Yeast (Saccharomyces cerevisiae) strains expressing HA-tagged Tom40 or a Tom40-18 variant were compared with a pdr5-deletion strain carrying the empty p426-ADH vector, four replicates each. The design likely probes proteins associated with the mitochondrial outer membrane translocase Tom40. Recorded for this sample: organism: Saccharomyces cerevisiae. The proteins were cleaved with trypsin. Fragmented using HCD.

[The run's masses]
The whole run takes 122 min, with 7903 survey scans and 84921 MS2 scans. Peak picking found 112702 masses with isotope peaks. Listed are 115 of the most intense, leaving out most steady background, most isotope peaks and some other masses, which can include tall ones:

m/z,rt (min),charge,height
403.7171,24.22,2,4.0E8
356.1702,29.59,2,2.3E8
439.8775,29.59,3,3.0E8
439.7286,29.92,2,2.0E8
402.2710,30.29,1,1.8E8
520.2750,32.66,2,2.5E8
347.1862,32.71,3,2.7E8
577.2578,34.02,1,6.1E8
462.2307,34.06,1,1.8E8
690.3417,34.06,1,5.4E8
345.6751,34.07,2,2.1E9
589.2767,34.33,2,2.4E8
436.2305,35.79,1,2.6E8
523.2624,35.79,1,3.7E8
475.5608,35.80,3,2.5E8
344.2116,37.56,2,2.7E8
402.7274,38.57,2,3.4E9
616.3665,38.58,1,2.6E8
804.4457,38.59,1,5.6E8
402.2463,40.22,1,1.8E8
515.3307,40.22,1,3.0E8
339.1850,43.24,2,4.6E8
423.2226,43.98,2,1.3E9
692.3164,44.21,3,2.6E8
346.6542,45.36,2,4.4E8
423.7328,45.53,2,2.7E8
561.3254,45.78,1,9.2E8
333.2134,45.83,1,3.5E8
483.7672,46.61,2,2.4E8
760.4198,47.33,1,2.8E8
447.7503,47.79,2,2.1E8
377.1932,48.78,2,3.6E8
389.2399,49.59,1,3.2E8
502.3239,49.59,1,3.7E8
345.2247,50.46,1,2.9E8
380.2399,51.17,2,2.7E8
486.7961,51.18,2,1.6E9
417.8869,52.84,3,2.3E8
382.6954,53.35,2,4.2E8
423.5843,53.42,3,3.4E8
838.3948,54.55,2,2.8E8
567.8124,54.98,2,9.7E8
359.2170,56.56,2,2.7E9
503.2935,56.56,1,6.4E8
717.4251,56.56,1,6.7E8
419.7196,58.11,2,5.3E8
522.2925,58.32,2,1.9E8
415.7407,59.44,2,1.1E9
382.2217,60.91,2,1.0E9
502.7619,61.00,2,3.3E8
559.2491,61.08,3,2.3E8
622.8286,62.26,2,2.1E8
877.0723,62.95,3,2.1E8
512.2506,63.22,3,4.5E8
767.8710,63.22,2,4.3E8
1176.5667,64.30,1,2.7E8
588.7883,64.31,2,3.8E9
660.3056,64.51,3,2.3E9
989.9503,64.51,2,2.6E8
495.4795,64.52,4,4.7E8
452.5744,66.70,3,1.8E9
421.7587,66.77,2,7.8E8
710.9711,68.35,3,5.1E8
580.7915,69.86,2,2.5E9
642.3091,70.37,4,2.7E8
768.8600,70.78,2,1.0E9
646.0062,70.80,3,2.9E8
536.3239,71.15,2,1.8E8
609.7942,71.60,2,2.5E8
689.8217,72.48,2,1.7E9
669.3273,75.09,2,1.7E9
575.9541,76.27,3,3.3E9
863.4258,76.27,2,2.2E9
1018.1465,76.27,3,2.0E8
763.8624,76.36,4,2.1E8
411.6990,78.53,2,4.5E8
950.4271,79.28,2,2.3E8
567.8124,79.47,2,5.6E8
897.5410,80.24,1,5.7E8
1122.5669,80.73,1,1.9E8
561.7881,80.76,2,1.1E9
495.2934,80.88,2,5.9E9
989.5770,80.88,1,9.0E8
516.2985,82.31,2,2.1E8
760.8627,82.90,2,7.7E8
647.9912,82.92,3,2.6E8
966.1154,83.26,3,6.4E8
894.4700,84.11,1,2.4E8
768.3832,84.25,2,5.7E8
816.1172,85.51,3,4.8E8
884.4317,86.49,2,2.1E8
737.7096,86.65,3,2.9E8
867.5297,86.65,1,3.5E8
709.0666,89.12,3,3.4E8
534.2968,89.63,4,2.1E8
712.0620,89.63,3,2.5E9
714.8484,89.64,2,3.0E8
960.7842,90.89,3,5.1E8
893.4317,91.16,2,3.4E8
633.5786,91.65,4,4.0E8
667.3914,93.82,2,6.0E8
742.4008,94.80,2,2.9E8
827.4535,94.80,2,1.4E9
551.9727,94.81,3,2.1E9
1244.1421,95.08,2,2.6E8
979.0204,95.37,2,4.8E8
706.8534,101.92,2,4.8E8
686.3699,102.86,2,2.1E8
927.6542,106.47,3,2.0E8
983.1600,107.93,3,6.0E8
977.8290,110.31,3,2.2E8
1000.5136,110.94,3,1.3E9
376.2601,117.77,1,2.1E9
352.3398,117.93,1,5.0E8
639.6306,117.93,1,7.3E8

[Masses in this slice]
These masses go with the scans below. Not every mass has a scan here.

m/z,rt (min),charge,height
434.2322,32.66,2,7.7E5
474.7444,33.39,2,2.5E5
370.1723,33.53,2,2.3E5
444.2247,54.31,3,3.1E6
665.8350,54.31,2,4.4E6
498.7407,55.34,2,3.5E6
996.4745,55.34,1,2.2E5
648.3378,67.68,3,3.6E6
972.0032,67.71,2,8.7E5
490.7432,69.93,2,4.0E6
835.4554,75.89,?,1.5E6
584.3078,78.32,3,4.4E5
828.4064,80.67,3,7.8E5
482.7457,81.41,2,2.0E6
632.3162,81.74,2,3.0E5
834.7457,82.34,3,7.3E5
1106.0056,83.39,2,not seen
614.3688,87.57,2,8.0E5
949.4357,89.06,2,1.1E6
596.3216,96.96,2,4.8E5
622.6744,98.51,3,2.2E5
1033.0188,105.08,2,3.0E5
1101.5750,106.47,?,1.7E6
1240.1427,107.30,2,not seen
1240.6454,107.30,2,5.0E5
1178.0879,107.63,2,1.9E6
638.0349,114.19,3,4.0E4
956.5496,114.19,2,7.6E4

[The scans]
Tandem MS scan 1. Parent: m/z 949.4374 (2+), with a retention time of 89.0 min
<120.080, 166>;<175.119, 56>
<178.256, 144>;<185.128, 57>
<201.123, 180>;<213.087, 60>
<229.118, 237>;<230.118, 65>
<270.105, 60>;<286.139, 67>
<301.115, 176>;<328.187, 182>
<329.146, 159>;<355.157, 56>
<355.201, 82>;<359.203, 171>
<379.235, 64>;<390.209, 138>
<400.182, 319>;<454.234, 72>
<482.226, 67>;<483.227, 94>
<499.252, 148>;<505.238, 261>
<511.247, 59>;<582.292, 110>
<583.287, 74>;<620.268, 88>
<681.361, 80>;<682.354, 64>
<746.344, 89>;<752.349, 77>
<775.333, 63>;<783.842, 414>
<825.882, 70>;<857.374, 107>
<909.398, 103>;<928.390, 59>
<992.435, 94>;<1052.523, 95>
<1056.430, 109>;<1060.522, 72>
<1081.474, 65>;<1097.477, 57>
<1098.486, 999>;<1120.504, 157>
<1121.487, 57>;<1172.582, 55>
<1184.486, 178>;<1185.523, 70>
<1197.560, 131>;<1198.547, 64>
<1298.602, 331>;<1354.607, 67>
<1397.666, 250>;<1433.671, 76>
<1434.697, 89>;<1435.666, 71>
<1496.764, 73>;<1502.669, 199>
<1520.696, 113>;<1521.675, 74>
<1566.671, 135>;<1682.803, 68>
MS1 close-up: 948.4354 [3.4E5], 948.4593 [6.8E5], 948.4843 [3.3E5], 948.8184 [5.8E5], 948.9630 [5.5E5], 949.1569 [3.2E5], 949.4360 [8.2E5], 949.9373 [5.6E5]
Matches:
* LAFPDGIQM[Oxidation]YEEEPSR (confidence 0.99)
Assignments:
  783.842 y13^2
  1502.669 y13-64
  1184.486 y9
  359.203 y3
  120.080 imm F
  1566.671 y13
  1056.430 y8
  857.374 y14^2
  909.398 y7
  992.435 y8-64
  583.287 b6-18
  286.139 DGI internal
  1354.607 y11
  775.333 y13-17^2
  511.247 PDGIQ internal
  185.128 b2
  175.119 y1

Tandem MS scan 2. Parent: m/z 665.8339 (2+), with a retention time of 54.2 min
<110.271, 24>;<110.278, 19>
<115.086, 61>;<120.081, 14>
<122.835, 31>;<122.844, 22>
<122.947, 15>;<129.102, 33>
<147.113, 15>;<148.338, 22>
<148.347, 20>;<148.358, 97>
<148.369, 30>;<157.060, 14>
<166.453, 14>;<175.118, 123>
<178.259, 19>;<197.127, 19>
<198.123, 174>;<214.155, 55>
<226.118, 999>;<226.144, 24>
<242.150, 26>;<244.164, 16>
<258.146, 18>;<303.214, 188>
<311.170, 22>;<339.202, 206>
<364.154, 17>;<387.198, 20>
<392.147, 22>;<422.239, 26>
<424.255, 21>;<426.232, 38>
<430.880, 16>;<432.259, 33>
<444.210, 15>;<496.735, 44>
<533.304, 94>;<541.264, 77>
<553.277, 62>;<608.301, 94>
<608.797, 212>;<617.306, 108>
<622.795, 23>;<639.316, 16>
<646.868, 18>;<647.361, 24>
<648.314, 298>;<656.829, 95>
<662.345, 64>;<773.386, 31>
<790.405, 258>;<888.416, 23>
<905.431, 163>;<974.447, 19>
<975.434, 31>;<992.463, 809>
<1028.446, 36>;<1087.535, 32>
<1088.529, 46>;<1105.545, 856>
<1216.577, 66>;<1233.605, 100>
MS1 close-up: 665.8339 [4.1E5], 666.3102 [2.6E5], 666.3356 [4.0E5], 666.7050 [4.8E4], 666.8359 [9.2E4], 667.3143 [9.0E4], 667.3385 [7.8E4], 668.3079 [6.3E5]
Matches:
* PQISDQETEKR (confidence 0.99)
Assignments:
  226.118 b2
  1105.545 y9
  992.463 y8
  790.405 y6
  608.797 y10-17^2
  339.202 b3
  303.214 y2
  198.123 a2
  905.431 y7
  175.118 y1
  617.306 y10^2
  1233.605 y10
  656.829 prec-18^2
  608.301 y10-18^2
  533.304 y4
  541.264 b5
  1216.577 y10-17
  662.345 y5
  553.277 y9^2
  214.155 QI-28 internal
  1088.529 y9-17
  496.735 y8^2
  426.232 b4
  1028.446 b9
  432.259 y3
  1087.535 y9-18
  975.434 y8-17
  242.150 QI internal
  974.447 y8-18
  258.146 EK internal
  444.210 y7-18^2

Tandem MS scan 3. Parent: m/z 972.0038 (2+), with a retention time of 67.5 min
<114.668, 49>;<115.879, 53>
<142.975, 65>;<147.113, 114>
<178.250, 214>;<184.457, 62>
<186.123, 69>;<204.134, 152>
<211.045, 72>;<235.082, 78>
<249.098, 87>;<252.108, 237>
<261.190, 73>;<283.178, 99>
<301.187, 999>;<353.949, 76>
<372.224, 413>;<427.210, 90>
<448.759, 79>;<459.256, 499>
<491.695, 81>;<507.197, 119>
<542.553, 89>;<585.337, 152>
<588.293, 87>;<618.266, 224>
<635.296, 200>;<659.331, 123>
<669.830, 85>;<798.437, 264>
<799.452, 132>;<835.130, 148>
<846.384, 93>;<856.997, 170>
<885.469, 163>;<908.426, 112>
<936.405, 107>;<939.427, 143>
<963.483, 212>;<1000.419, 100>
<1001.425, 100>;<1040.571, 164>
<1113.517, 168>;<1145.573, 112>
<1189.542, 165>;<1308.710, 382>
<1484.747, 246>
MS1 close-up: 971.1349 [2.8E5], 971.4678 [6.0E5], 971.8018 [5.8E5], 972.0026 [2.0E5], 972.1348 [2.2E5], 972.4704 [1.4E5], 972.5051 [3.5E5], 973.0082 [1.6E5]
Matches:
* [Gln->pyro-Glu]-QHGSNKPNVLSPIEPNTK (confidence 0.99)
Assignments:
  459.256 y4
  1308.710 y12
  798.437 y7
  1484.747 b14
  618.266 b6-17
  963.483 prec-17^2
  635.296 b6
  885.469 y8
  507.197 b5
  147.113 y1
  1145.573 b11
  846.384 b8
  249.098 b2
  588.293 y5
Probable co-eluting peptide: NHKEEM[Oxidation]SQLTGQNSGDVNVEINVAPGK (3+, m/z 971.13): y2 204.134, b2 252.108, y3 301.187, y4 372.224, y6 585.337, b8 1000.419, y10 1040.571

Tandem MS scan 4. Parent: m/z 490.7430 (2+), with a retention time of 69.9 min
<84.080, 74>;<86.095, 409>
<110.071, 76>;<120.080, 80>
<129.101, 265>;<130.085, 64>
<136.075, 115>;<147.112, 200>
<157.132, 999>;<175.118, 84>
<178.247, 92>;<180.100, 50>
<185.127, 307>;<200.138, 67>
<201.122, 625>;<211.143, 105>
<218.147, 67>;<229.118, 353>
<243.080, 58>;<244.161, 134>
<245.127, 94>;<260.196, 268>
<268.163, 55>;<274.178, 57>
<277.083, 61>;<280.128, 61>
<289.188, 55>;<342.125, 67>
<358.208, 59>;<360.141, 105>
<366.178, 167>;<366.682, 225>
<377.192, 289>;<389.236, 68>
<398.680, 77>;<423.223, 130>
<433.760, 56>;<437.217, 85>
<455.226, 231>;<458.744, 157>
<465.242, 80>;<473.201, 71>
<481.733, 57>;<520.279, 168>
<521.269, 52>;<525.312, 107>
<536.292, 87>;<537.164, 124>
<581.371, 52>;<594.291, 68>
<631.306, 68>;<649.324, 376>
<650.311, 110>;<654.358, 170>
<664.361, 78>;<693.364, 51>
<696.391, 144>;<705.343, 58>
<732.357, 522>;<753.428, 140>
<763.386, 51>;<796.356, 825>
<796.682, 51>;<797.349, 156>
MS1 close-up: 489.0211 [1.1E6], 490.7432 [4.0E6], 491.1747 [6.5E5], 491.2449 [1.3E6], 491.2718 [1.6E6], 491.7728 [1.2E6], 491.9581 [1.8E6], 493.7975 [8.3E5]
Matches:
* ALM[Oxidation]EMELK (confidence 0.99)
Assignments:
  157.132 a2
  796.356 y6
  732.357 y6-64
  86.095 imm L/I
  649.324 y5
  185.127 b2
  260.196 y2
  129.101 y1-18
  455.226 y7^2
  366.682 y6-64^2
  147.112 y1
  520.279 y4
  458.744 prec-64^2
  423.223 y7-64^2
  537.164 M[Oxidation]EME internal
  398.680 y6^2
  84.080 imm K-17
  389.236 y3
  631.306 y5-18
  130.085 y1-17
  277.083 M[Oxidation]E internal
  481.733 prec-18^2
  268.163 b3-64

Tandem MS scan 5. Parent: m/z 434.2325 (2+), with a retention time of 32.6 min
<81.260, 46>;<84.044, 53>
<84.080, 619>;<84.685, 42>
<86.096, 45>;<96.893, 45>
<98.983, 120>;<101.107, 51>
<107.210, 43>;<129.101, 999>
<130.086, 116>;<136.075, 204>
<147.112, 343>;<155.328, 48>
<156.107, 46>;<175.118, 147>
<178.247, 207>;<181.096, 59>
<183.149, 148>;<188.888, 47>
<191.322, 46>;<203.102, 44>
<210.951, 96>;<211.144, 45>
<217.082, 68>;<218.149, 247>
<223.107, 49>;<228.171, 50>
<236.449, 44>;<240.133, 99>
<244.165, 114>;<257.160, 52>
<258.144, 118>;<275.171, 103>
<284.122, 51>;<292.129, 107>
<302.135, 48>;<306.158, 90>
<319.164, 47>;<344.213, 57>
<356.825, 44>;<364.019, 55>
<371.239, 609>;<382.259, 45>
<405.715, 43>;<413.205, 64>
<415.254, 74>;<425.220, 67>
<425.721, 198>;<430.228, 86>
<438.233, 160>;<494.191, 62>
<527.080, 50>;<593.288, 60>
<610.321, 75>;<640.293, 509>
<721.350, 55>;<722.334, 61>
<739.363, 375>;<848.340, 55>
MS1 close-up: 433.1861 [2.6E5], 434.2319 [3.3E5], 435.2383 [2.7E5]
Matches:
* KVSDYQK (confidence 0.98)
Assignments:
  129.101 y1-18
  84.080 imm K-17
  640.293 y5
  739.363 y6
  147.112 y1
  136.075 imm Y
  425.721 prec-17^2
  438.233 y3
  258.144 y2-17
  130.086 y1-17
  275.171 y2
  430.228 b4
  413.205 b4-17
  722.334 y6-17
  593.288 b5
  721.350 b6
  84.044 imm Q-17
  257.160 y2-18
  284.122 VSD-18 internal
  101.107 a1
  228.171 b2
  302.135 VSD internal
  211.144 b2-17

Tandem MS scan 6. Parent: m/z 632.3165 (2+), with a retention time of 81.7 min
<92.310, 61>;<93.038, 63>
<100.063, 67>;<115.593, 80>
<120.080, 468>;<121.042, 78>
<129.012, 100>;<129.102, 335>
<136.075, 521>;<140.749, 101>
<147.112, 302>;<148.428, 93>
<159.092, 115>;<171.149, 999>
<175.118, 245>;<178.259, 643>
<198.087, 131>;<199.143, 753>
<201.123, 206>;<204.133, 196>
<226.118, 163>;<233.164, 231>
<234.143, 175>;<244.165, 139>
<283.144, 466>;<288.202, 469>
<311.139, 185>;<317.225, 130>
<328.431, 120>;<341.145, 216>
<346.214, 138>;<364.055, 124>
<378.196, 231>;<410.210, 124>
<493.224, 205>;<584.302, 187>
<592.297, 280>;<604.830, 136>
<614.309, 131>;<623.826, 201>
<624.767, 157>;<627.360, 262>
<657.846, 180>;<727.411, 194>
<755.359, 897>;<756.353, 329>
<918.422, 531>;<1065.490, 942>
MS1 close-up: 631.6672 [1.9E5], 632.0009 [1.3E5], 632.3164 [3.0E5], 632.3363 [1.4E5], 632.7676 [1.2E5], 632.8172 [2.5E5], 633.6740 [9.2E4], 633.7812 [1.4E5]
Matches:
* VVFYYVDSGSK (confidence 0.99)
Assignments:
  171.149 a2
  1065.490 y9
  755.359 y7
  199.143 b2
  918.422 y8
  136.075 imm Y
  120.080 imm F
  283.144 FY-28 internal
  129.102 y1-18
  147.112 y1
  592.297 y6
  378.196 y4
  493.224 y5
  311.139 FY internal
  234.143 y2
  346.214 b3
  410.210 VFY internal

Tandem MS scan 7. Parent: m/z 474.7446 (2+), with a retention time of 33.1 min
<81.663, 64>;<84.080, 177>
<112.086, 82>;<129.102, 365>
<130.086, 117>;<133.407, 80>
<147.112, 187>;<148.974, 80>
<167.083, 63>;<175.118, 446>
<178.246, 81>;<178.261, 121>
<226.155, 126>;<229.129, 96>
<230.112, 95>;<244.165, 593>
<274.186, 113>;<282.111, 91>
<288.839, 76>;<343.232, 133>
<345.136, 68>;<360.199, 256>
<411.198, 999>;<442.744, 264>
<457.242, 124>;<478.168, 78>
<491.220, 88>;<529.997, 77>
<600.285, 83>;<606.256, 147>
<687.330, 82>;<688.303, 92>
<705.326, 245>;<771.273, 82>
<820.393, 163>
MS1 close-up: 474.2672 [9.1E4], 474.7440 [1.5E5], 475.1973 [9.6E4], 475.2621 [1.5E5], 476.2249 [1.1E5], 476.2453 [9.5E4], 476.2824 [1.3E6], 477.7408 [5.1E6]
Matches:
* KGSM[Oxidation]ADVPK (confidence 0.99)
Assignments:
  244.165 y2
  129.102 y1-18
  442.744 prec-64^2
  705.326 b7
  147.112 y1
  84.080 imm K-17
  820.393 y8
  606.256 b6
  343.232 y3
  226.155 y2-18
  130.086 y1-17
  688.303 b7-17
  491.220 b5

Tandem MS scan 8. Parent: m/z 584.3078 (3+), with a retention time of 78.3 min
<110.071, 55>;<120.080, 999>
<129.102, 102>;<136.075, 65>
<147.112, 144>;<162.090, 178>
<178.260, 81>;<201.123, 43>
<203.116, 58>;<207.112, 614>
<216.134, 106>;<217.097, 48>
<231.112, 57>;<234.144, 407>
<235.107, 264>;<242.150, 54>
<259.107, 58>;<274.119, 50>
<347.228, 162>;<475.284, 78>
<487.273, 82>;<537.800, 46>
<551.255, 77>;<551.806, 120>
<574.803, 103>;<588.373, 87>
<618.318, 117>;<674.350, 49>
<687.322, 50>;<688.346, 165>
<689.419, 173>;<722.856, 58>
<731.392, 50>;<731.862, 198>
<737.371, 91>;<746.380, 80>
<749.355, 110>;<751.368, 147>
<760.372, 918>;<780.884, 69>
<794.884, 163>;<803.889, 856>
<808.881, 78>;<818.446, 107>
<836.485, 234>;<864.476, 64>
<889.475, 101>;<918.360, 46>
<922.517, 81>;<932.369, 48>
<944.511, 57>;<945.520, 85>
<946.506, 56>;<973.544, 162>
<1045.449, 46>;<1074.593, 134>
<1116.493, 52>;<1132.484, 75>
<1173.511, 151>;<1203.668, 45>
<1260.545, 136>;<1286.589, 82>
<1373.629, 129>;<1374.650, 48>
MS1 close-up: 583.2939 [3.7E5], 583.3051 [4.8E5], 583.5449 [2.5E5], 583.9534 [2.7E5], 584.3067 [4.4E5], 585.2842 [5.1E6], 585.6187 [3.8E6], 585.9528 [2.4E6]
Matches:
* HVNEPTAIASLQDTVR (confidence 0.65)
Assignments:
  618.318 y5
  749.355 b7
  818.446 y7
  889.475 y8
  110.071 imm H
  731.392 y6

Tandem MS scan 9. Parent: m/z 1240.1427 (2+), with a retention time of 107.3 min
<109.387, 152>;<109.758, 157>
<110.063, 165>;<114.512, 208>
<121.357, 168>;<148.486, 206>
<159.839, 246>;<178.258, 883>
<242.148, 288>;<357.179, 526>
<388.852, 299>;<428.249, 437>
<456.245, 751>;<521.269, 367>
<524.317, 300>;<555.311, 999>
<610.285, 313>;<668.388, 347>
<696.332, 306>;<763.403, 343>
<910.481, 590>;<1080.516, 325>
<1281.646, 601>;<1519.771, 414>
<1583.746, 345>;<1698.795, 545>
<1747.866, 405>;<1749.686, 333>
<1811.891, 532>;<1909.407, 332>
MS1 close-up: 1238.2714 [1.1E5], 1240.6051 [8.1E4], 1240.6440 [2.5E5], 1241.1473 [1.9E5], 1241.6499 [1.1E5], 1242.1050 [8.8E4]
Matches:
* AGLDVVILDSSQGNSIFELNM[Oxidation]LK (confidence 0.99)
Assignments:
  555.311 b6
  456.245 b5
  1281.646 y11
  910.481 y7
  1698.795 y15
  1811.891 y16
  357.179 b4
  428.249 a5
  1519.771 y14-64
  521.269 y4
  668.388 b7
  1583.746 y14
  763.403 y6
  242.148 b3

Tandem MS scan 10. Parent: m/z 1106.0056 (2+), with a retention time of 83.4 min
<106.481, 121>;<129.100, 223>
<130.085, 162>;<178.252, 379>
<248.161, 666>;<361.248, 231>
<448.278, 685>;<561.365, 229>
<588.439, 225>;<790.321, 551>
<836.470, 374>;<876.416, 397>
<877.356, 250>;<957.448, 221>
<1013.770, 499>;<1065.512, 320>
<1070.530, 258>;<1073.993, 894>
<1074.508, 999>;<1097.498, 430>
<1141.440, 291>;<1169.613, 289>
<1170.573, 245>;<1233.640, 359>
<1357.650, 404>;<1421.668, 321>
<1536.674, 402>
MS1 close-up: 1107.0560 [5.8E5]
Matches:
* TDQDSKDSTYSM[Oxidation]SSTLSLTK (confidence 0.90)
Assignments:
  448.278 y4
  248.161 y2
  790.321 b7
  1097.498 prec-17^2
  876.416 y16^2
  836.470 y8
  1421.668 y13
  1169.613 y11-64
  1070.530 y10
  877.356 b8
  361.248 y3
  561.365 y5
  130.085 y1-17

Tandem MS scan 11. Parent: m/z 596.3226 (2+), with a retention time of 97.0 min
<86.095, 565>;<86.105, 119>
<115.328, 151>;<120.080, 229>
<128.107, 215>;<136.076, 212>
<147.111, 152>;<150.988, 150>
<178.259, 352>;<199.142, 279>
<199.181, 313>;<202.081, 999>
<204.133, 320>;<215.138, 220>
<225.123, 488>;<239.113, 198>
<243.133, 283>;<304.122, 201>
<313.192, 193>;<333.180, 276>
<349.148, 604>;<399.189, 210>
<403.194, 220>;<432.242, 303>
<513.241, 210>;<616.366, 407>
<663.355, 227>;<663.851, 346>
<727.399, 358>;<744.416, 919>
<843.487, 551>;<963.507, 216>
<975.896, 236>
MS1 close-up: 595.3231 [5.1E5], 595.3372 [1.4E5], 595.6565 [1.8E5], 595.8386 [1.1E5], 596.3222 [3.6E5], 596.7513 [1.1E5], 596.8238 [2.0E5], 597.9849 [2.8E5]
Matches:
* SNFVQALVEGK (confidence 0.99)
Assignments:
  202.081 b2
  744.416 y7
  349.148 b3
  86.095 imm L/I
  843.487 y8
  616.366 y6
  727.399 y7-17
  204.133 y2
  432.242 y4
  333.180 y3
  120.080 imm F
  147.111 y1

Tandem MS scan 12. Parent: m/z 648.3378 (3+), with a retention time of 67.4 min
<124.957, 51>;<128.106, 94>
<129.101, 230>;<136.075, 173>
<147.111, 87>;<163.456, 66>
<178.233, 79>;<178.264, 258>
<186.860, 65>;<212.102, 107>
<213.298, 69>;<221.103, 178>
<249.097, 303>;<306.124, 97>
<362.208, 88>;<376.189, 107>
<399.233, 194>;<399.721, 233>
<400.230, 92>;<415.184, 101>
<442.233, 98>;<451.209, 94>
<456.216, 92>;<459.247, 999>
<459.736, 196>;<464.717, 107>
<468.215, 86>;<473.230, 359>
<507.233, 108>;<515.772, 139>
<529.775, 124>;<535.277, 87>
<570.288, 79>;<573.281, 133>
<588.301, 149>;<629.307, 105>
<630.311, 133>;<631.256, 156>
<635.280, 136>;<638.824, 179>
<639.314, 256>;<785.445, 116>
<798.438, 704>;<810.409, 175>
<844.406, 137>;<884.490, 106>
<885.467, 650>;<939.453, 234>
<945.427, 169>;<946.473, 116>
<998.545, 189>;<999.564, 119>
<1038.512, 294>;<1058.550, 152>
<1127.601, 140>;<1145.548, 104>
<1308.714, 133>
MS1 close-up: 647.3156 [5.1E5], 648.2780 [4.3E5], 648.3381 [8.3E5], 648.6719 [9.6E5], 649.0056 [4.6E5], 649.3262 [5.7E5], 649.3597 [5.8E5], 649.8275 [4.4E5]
The same neutral mass as scan 3, at another charge and at about the same time. Shared peaks include that scan's b6, b11, y1, y4, y5, y7, y8 and y12.
Matches:
* [Gln->pyro-Glu]-QHGSNKPNVLSPIEPNTK (confidence 0.99)
Assignments:
  459.247 y4
  798.438 y7
  885.467 y8
  473.230 b9^2
  249.097 b2
  399.721 y7^2
  129.101 y1-18
  998.545 y9
  221.103 a2
  1058.550 b10
  588.301 y5
  635.280 b6
  573.281 b11^2
  1308.714 y12
  529.775 b10^2
  212.102 PN internal
  464.717 b9-17^2
  1145.548 b11
  415.184 b8-17^2
  442.233 y4-17
  306.124 b3
  362.208 y3
  147.111 y1
  570.288 y5-18

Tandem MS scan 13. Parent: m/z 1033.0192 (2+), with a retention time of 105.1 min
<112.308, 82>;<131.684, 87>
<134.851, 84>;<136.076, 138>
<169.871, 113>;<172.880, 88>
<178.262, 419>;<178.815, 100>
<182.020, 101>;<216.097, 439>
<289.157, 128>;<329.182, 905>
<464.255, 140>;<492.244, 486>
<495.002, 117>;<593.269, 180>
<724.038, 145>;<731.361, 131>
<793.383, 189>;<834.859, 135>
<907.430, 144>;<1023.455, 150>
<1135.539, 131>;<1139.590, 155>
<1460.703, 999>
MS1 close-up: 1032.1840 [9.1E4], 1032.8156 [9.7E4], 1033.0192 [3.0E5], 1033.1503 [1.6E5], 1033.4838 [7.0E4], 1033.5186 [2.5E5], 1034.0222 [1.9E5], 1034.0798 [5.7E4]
Matches:
* TNLYIPDILDNSISAGC[+71.0371]GK (confidence 0.90)
Assignments:
  1460.703 y14
  329.182 b3
  492.244 b4
  216.097 b2
  793.383 y8
  593.269 y6
  907.430 y9
  136.076 imm Y
  1135.539 y11

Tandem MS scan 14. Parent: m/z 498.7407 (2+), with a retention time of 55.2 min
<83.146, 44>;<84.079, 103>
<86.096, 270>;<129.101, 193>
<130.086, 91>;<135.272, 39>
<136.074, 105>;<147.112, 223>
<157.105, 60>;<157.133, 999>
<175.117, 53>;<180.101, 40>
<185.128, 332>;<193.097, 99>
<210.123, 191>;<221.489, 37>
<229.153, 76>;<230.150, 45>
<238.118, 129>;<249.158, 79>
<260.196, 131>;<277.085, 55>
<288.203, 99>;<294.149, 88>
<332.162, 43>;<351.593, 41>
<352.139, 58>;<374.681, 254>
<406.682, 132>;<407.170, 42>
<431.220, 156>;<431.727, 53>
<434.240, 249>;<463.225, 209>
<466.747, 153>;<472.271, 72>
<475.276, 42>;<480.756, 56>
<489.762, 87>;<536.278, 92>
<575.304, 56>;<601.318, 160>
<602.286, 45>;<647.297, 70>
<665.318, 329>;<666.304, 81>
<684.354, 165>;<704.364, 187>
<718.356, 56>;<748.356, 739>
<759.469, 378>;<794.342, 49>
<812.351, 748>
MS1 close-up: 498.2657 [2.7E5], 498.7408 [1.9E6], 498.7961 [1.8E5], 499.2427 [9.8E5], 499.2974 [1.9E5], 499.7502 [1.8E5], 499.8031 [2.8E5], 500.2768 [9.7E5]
Compared with scan 4, the neutral mass is about 16.00 Da heavier. The peaks in common include scan 4's b2, y1 and y2. Shifted by that mass, divided by the ion's charge: that scan's y4 to 536.278, y5 to 665.318, y6 to 812.351, y6^2 to 406.682, y7^2 to 463.225.
Matches:
* ALM[Oxidation]EM[Oxidation]ELK (confidence 0.99)
Assignments:
  157.133 a2
  812.351 y6
  748.356 y6-64
  185.128 b2
  665.318 y5
  86.096 imm L/I
  374.681 y6-64^2
  147.112 y1
  463.225 y7^2
  129.101 y1-18
  601.318 y5-64
  431.220 y7-64^2
  406.682 y6^2
  260.196 y2
  84.079 imm K-17
  536.278 y4
  130.086 y1-17
  647.297 y5-18
  277.085 M[Oxidation]E internal
  794.342 y6-18
  332.162 b3

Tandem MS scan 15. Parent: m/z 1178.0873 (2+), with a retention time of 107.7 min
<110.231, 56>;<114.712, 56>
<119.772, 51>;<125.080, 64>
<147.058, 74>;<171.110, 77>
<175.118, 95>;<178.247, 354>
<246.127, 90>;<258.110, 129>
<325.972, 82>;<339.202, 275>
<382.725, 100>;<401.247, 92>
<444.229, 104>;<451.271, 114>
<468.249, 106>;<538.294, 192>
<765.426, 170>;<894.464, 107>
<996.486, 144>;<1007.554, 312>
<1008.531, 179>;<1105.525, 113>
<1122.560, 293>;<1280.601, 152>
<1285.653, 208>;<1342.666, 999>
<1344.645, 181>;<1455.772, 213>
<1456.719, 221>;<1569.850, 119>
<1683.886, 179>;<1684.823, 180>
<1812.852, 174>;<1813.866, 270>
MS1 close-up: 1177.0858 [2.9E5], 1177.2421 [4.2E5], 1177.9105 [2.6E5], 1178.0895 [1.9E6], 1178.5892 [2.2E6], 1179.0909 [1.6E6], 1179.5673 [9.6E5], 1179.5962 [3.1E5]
Matches:
* GLVC[+71.0371]VENNIGYDLENLSLYR (confidence 0.90)
Assignments:
  1342.666 y11
  1007.554 y8
  1122.560 y9
  1813.866 y15 13C
  1455.772 y12
  1285.653 y10
  538.294 y4
  1812.852 y15
  765.426 y6
  996.486 b9-17
  451.271 y3
  894.464 y7
  444.229 b4
  175.118 y1
  171.110 b2

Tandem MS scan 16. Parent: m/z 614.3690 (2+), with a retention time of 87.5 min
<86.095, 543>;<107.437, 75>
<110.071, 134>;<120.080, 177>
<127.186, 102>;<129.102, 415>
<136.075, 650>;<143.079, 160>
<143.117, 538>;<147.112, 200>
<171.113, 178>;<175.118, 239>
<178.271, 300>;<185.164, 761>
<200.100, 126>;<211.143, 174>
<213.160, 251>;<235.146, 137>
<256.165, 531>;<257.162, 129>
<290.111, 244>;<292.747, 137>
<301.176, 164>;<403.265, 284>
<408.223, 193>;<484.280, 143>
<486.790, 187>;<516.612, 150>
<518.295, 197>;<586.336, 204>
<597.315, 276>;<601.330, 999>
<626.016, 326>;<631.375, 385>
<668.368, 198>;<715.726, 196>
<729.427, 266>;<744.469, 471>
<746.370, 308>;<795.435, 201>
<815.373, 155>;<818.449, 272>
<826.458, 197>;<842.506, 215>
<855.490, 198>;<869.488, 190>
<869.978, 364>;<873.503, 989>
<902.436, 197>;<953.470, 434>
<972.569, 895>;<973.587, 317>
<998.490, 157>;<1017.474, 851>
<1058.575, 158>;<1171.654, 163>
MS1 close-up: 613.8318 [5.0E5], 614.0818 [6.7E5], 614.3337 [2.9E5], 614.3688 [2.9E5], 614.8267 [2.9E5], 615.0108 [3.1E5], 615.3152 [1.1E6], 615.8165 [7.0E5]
Matches:
* AAIVEIIDQKK (confidence 0.99)
Assignments:
  873.503 y7
  972.569 y8
  86.095 imm L/I
  256.165 b3
  744.469 y6
  129.102 y1-18
  631.375 y5
  403.265 y3
  147.112 y1
  855.490 y7-18
  518.295 y4
  486.790 y8^2
  143.079 b2
  484.280 b5

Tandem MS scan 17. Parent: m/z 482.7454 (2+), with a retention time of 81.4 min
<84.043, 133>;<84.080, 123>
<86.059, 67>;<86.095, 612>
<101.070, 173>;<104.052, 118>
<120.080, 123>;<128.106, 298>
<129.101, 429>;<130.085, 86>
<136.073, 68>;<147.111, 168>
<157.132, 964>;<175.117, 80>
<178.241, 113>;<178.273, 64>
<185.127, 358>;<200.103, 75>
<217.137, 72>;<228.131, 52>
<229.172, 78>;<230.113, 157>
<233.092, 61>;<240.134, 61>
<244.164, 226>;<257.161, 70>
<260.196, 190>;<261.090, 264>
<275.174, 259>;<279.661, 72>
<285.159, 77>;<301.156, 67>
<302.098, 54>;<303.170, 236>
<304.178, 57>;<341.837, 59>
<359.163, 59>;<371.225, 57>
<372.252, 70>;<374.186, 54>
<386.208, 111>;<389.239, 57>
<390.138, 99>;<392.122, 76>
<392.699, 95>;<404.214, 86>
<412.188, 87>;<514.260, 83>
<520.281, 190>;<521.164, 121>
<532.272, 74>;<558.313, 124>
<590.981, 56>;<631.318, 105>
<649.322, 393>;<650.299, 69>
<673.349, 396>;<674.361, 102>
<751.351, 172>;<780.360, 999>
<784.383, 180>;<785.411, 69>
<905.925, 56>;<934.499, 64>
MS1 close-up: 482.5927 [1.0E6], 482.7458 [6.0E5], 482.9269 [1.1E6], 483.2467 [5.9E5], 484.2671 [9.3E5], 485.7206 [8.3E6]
Compared with scan 4, this peptide measures about 16.00 Da lighter. Shared peaks include scan 4's b2, y1, y2, y3, y4 and y5. Moved by the same mass: that scan's y6 to 780.360.
Matches:
* ALMEMELK (confidence 0.99)
Assignments:
  780.360 y6
  157.132 a2
  86.095 imm L/I
  129.101 y1-18
  649.322 y5
  185.127 b2
  261.090 ME internal
  260.196 y2
  520.281 y4
  147.111 y1
  84.043 imm E-18
  84.080 imm K-17
  104.052 imm M
  631.318 y5-18
  130.085 y1-17
  389.239 y3
  371.225 y3-18

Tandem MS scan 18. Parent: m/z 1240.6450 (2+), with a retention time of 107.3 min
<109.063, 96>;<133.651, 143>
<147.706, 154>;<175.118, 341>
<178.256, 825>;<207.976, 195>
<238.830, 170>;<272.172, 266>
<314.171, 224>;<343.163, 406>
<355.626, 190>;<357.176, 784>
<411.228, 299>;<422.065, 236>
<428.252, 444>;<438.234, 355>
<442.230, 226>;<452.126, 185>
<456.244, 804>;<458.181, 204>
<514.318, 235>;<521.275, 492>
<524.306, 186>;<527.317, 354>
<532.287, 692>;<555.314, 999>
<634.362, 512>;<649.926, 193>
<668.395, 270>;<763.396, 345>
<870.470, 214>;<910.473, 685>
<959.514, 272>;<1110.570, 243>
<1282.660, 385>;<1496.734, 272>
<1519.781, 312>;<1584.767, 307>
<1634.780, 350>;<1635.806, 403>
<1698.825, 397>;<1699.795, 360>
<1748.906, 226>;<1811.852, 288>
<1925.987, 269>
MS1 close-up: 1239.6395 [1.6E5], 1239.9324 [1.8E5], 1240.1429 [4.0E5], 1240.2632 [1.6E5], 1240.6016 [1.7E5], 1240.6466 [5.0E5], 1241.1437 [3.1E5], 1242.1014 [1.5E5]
Matches:
* AGLDVVILDSSQGNSIFELNM[Oxidation]LK at M+1 (confidence 0.99)
Assignments:
  555.314 b6
  456.244 b5
  357.176 b4
  910.473 y7
  634.362 y5
  521.275 y4
  428.252 a5
  1698.825 y15
  438.234 b5-18
  527.317 a6
  763.396 y6
  1519.781 y14-64
  1811.852 y16
  1496.734 y13
  668.395 b7
  1110.570 y9
  314.171 DVV internal

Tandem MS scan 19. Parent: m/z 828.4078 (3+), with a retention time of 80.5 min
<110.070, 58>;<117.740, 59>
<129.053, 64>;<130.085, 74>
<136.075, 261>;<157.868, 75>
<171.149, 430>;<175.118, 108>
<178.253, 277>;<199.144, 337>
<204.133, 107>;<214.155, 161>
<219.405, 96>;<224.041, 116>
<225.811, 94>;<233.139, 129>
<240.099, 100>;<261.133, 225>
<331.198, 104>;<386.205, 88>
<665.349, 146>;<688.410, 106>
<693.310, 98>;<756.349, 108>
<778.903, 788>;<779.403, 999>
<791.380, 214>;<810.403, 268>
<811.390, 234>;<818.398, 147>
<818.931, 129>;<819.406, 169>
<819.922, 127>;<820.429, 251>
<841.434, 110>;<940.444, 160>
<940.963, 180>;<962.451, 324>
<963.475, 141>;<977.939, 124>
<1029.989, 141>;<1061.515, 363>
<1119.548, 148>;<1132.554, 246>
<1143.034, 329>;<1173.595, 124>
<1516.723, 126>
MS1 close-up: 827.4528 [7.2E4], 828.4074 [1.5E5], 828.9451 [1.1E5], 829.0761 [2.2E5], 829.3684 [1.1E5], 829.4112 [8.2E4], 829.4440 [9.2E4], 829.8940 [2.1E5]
Matches:
* VVYGGGAAEVTM[Oxidation]SLAVSEEADKQR (confidence 0.90)
Assignments:
  171.149 a2
  1061.515 y9
  199.144 b2
  1143.034 y22^2
  962.451 y8
  136.075 imm Y
  1132.554 y10
  940.444 y17^2
  175.118 y1

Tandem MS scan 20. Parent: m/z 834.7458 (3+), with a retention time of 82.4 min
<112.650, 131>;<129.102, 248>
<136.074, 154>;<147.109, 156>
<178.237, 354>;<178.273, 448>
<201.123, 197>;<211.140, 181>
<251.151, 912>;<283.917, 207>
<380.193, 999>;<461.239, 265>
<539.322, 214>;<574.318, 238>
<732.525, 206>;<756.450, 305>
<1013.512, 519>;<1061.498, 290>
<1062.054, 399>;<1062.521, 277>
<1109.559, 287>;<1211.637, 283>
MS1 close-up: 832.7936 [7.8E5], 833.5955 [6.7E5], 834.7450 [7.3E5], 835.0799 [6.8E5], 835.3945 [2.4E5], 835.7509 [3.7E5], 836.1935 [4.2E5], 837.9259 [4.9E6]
Matches:
* LHEPLYEKDTFDPNEVLAENK at M+1 (confidence 0.90)
Assignments:
  380.193 b3
  251.151 b2
  1013.512 y9
  461.239 y4
  129.102 y1-18
  574.318 y5
  136.074 imm Y

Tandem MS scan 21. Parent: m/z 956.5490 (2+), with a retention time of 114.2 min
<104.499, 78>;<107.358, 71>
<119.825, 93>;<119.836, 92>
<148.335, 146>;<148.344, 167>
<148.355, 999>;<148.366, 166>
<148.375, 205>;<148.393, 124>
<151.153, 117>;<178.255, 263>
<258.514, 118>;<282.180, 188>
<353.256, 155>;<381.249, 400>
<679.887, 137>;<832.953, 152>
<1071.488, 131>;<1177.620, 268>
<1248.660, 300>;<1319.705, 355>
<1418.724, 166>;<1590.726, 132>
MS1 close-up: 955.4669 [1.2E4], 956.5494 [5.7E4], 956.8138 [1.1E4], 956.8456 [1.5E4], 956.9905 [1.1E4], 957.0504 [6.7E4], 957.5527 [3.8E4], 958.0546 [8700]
Matches:
* LPAVLVAAGAFDAAVQALSK (confidence 0.90)
Assignments:
  381.249 b4
  1319.705 y14
  1248.660 y13
  1177.620 y12
  282.180 b3
  353.256 a4

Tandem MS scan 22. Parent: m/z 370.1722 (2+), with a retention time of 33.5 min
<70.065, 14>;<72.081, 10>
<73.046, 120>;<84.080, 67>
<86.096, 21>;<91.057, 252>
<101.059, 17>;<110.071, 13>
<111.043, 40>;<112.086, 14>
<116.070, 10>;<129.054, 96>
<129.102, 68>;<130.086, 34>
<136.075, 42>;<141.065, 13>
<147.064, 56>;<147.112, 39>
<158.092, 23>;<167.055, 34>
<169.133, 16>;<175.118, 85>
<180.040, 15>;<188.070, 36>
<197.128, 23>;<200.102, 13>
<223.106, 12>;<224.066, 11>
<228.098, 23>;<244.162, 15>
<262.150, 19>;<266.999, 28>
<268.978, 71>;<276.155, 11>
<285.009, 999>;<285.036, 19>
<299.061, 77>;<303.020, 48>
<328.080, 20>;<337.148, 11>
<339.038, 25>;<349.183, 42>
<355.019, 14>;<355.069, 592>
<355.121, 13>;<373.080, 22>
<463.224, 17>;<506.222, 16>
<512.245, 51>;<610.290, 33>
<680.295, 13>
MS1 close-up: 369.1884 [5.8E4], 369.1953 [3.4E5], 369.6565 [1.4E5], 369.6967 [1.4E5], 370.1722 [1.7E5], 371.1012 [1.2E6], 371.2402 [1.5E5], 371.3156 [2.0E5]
Matches:
* SS[Dehydrated]AYSSR (confidence 0.20)
* S[Dehydrated]SAYSSR (confidence 0.20)
Assignments for the leading candidate:
  175.118 y1
  512.245 y4
  349.183 y3
  136.075 imm Y
  228.098 b3
  158.092 y1-17
  262.150 y2
  112.086 imm R-17
  200.102 a3

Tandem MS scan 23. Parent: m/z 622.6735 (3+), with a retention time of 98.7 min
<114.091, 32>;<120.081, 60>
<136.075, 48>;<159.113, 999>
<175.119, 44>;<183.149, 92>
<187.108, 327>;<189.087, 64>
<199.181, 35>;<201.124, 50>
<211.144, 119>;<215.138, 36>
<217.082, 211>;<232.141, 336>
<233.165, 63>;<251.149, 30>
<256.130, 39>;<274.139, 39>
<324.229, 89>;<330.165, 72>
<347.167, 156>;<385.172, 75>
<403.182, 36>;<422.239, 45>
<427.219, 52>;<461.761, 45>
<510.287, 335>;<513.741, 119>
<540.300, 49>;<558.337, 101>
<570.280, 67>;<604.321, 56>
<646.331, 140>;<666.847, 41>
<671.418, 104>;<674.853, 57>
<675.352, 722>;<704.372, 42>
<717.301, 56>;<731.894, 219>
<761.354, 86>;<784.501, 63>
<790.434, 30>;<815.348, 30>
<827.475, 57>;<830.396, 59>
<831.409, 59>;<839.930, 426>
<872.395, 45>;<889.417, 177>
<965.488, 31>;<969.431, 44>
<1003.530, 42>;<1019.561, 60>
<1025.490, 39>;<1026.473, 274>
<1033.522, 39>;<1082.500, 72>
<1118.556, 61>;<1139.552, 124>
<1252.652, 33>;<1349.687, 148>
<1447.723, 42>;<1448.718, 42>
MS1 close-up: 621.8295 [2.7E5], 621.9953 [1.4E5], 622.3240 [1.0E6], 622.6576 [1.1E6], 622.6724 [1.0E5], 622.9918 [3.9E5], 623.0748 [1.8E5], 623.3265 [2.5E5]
Matches:
* FLEHC[+71.0371]NPGLILVNLGR (confidence 0.90)
Assignments:
  232.141 y2
  646.331 b11-17^2
  671.418 y6
  558.337 y5
  1082.500 b9
  784.501 y7
  233.165 a2
  120.081 imm F
  175.119 y1
  969.431 b8
  704.372 b12^2
  815.348 b6

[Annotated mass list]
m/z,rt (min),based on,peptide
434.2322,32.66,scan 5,KVSDYQK
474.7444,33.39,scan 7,KGSM[Oxidation]ADVPK
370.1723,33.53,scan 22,SS[Dehydrated]AYSSR (only a guess)
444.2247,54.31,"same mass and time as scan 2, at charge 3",PQISDQETEKR
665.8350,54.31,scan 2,PQISDQETEKR
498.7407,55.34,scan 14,ALM[Oxidation]EM[Oxidation]ELK
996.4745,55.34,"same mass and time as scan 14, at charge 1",ALM[Oxidation]EM[Oxidation]ELK
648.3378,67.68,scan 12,[Gln->pyro-Glu]-QHGSNKPNVLSPIEPNTK
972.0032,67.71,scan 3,[Gln->pyro-Glu]-QHGSNKPNVLSPIEPNTK
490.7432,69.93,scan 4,ALM[Oxidation]EMELK
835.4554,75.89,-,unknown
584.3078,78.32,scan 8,HVNEPTAIASLQDTVR (uncertain)
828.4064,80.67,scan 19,VVYGGGAAEVTM[Oxidation]SLAVSEEADKQR
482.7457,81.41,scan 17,ALMEMELK
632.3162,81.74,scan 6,VVFYYVDSGSK
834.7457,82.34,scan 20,LHEPLYEKDTFDPNEVLAENK at M+1
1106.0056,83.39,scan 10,TDQDSKDSTYSM[Oxidation]SSTLSLTK
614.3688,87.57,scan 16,AAIVEIIDQKK
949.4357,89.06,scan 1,LAFPDGIQM[Oxidation]YEEEPSR
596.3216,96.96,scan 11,SNFVQALVEGK
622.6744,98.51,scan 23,FLEHC[+71.0371]NPGLILVNLGR
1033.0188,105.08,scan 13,TNLYIPDILDNSISAGC[+71.0371]GK
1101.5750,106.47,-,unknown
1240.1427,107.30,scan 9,AGLDVVILDSSQGNSIFELNM[Oxidation]LK
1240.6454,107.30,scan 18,AGLDVVILDSSQGNSIFELNM[Oxidation]LK at M+1
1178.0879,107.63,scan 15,GLVC[+71.0371]VENNIGYDLENLSLYR
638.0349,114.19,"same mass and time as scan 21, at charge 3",LPAVLVAAGAFDAAVQALSK
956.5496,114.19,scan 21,LPAVLVAAGAFDAAVQALSK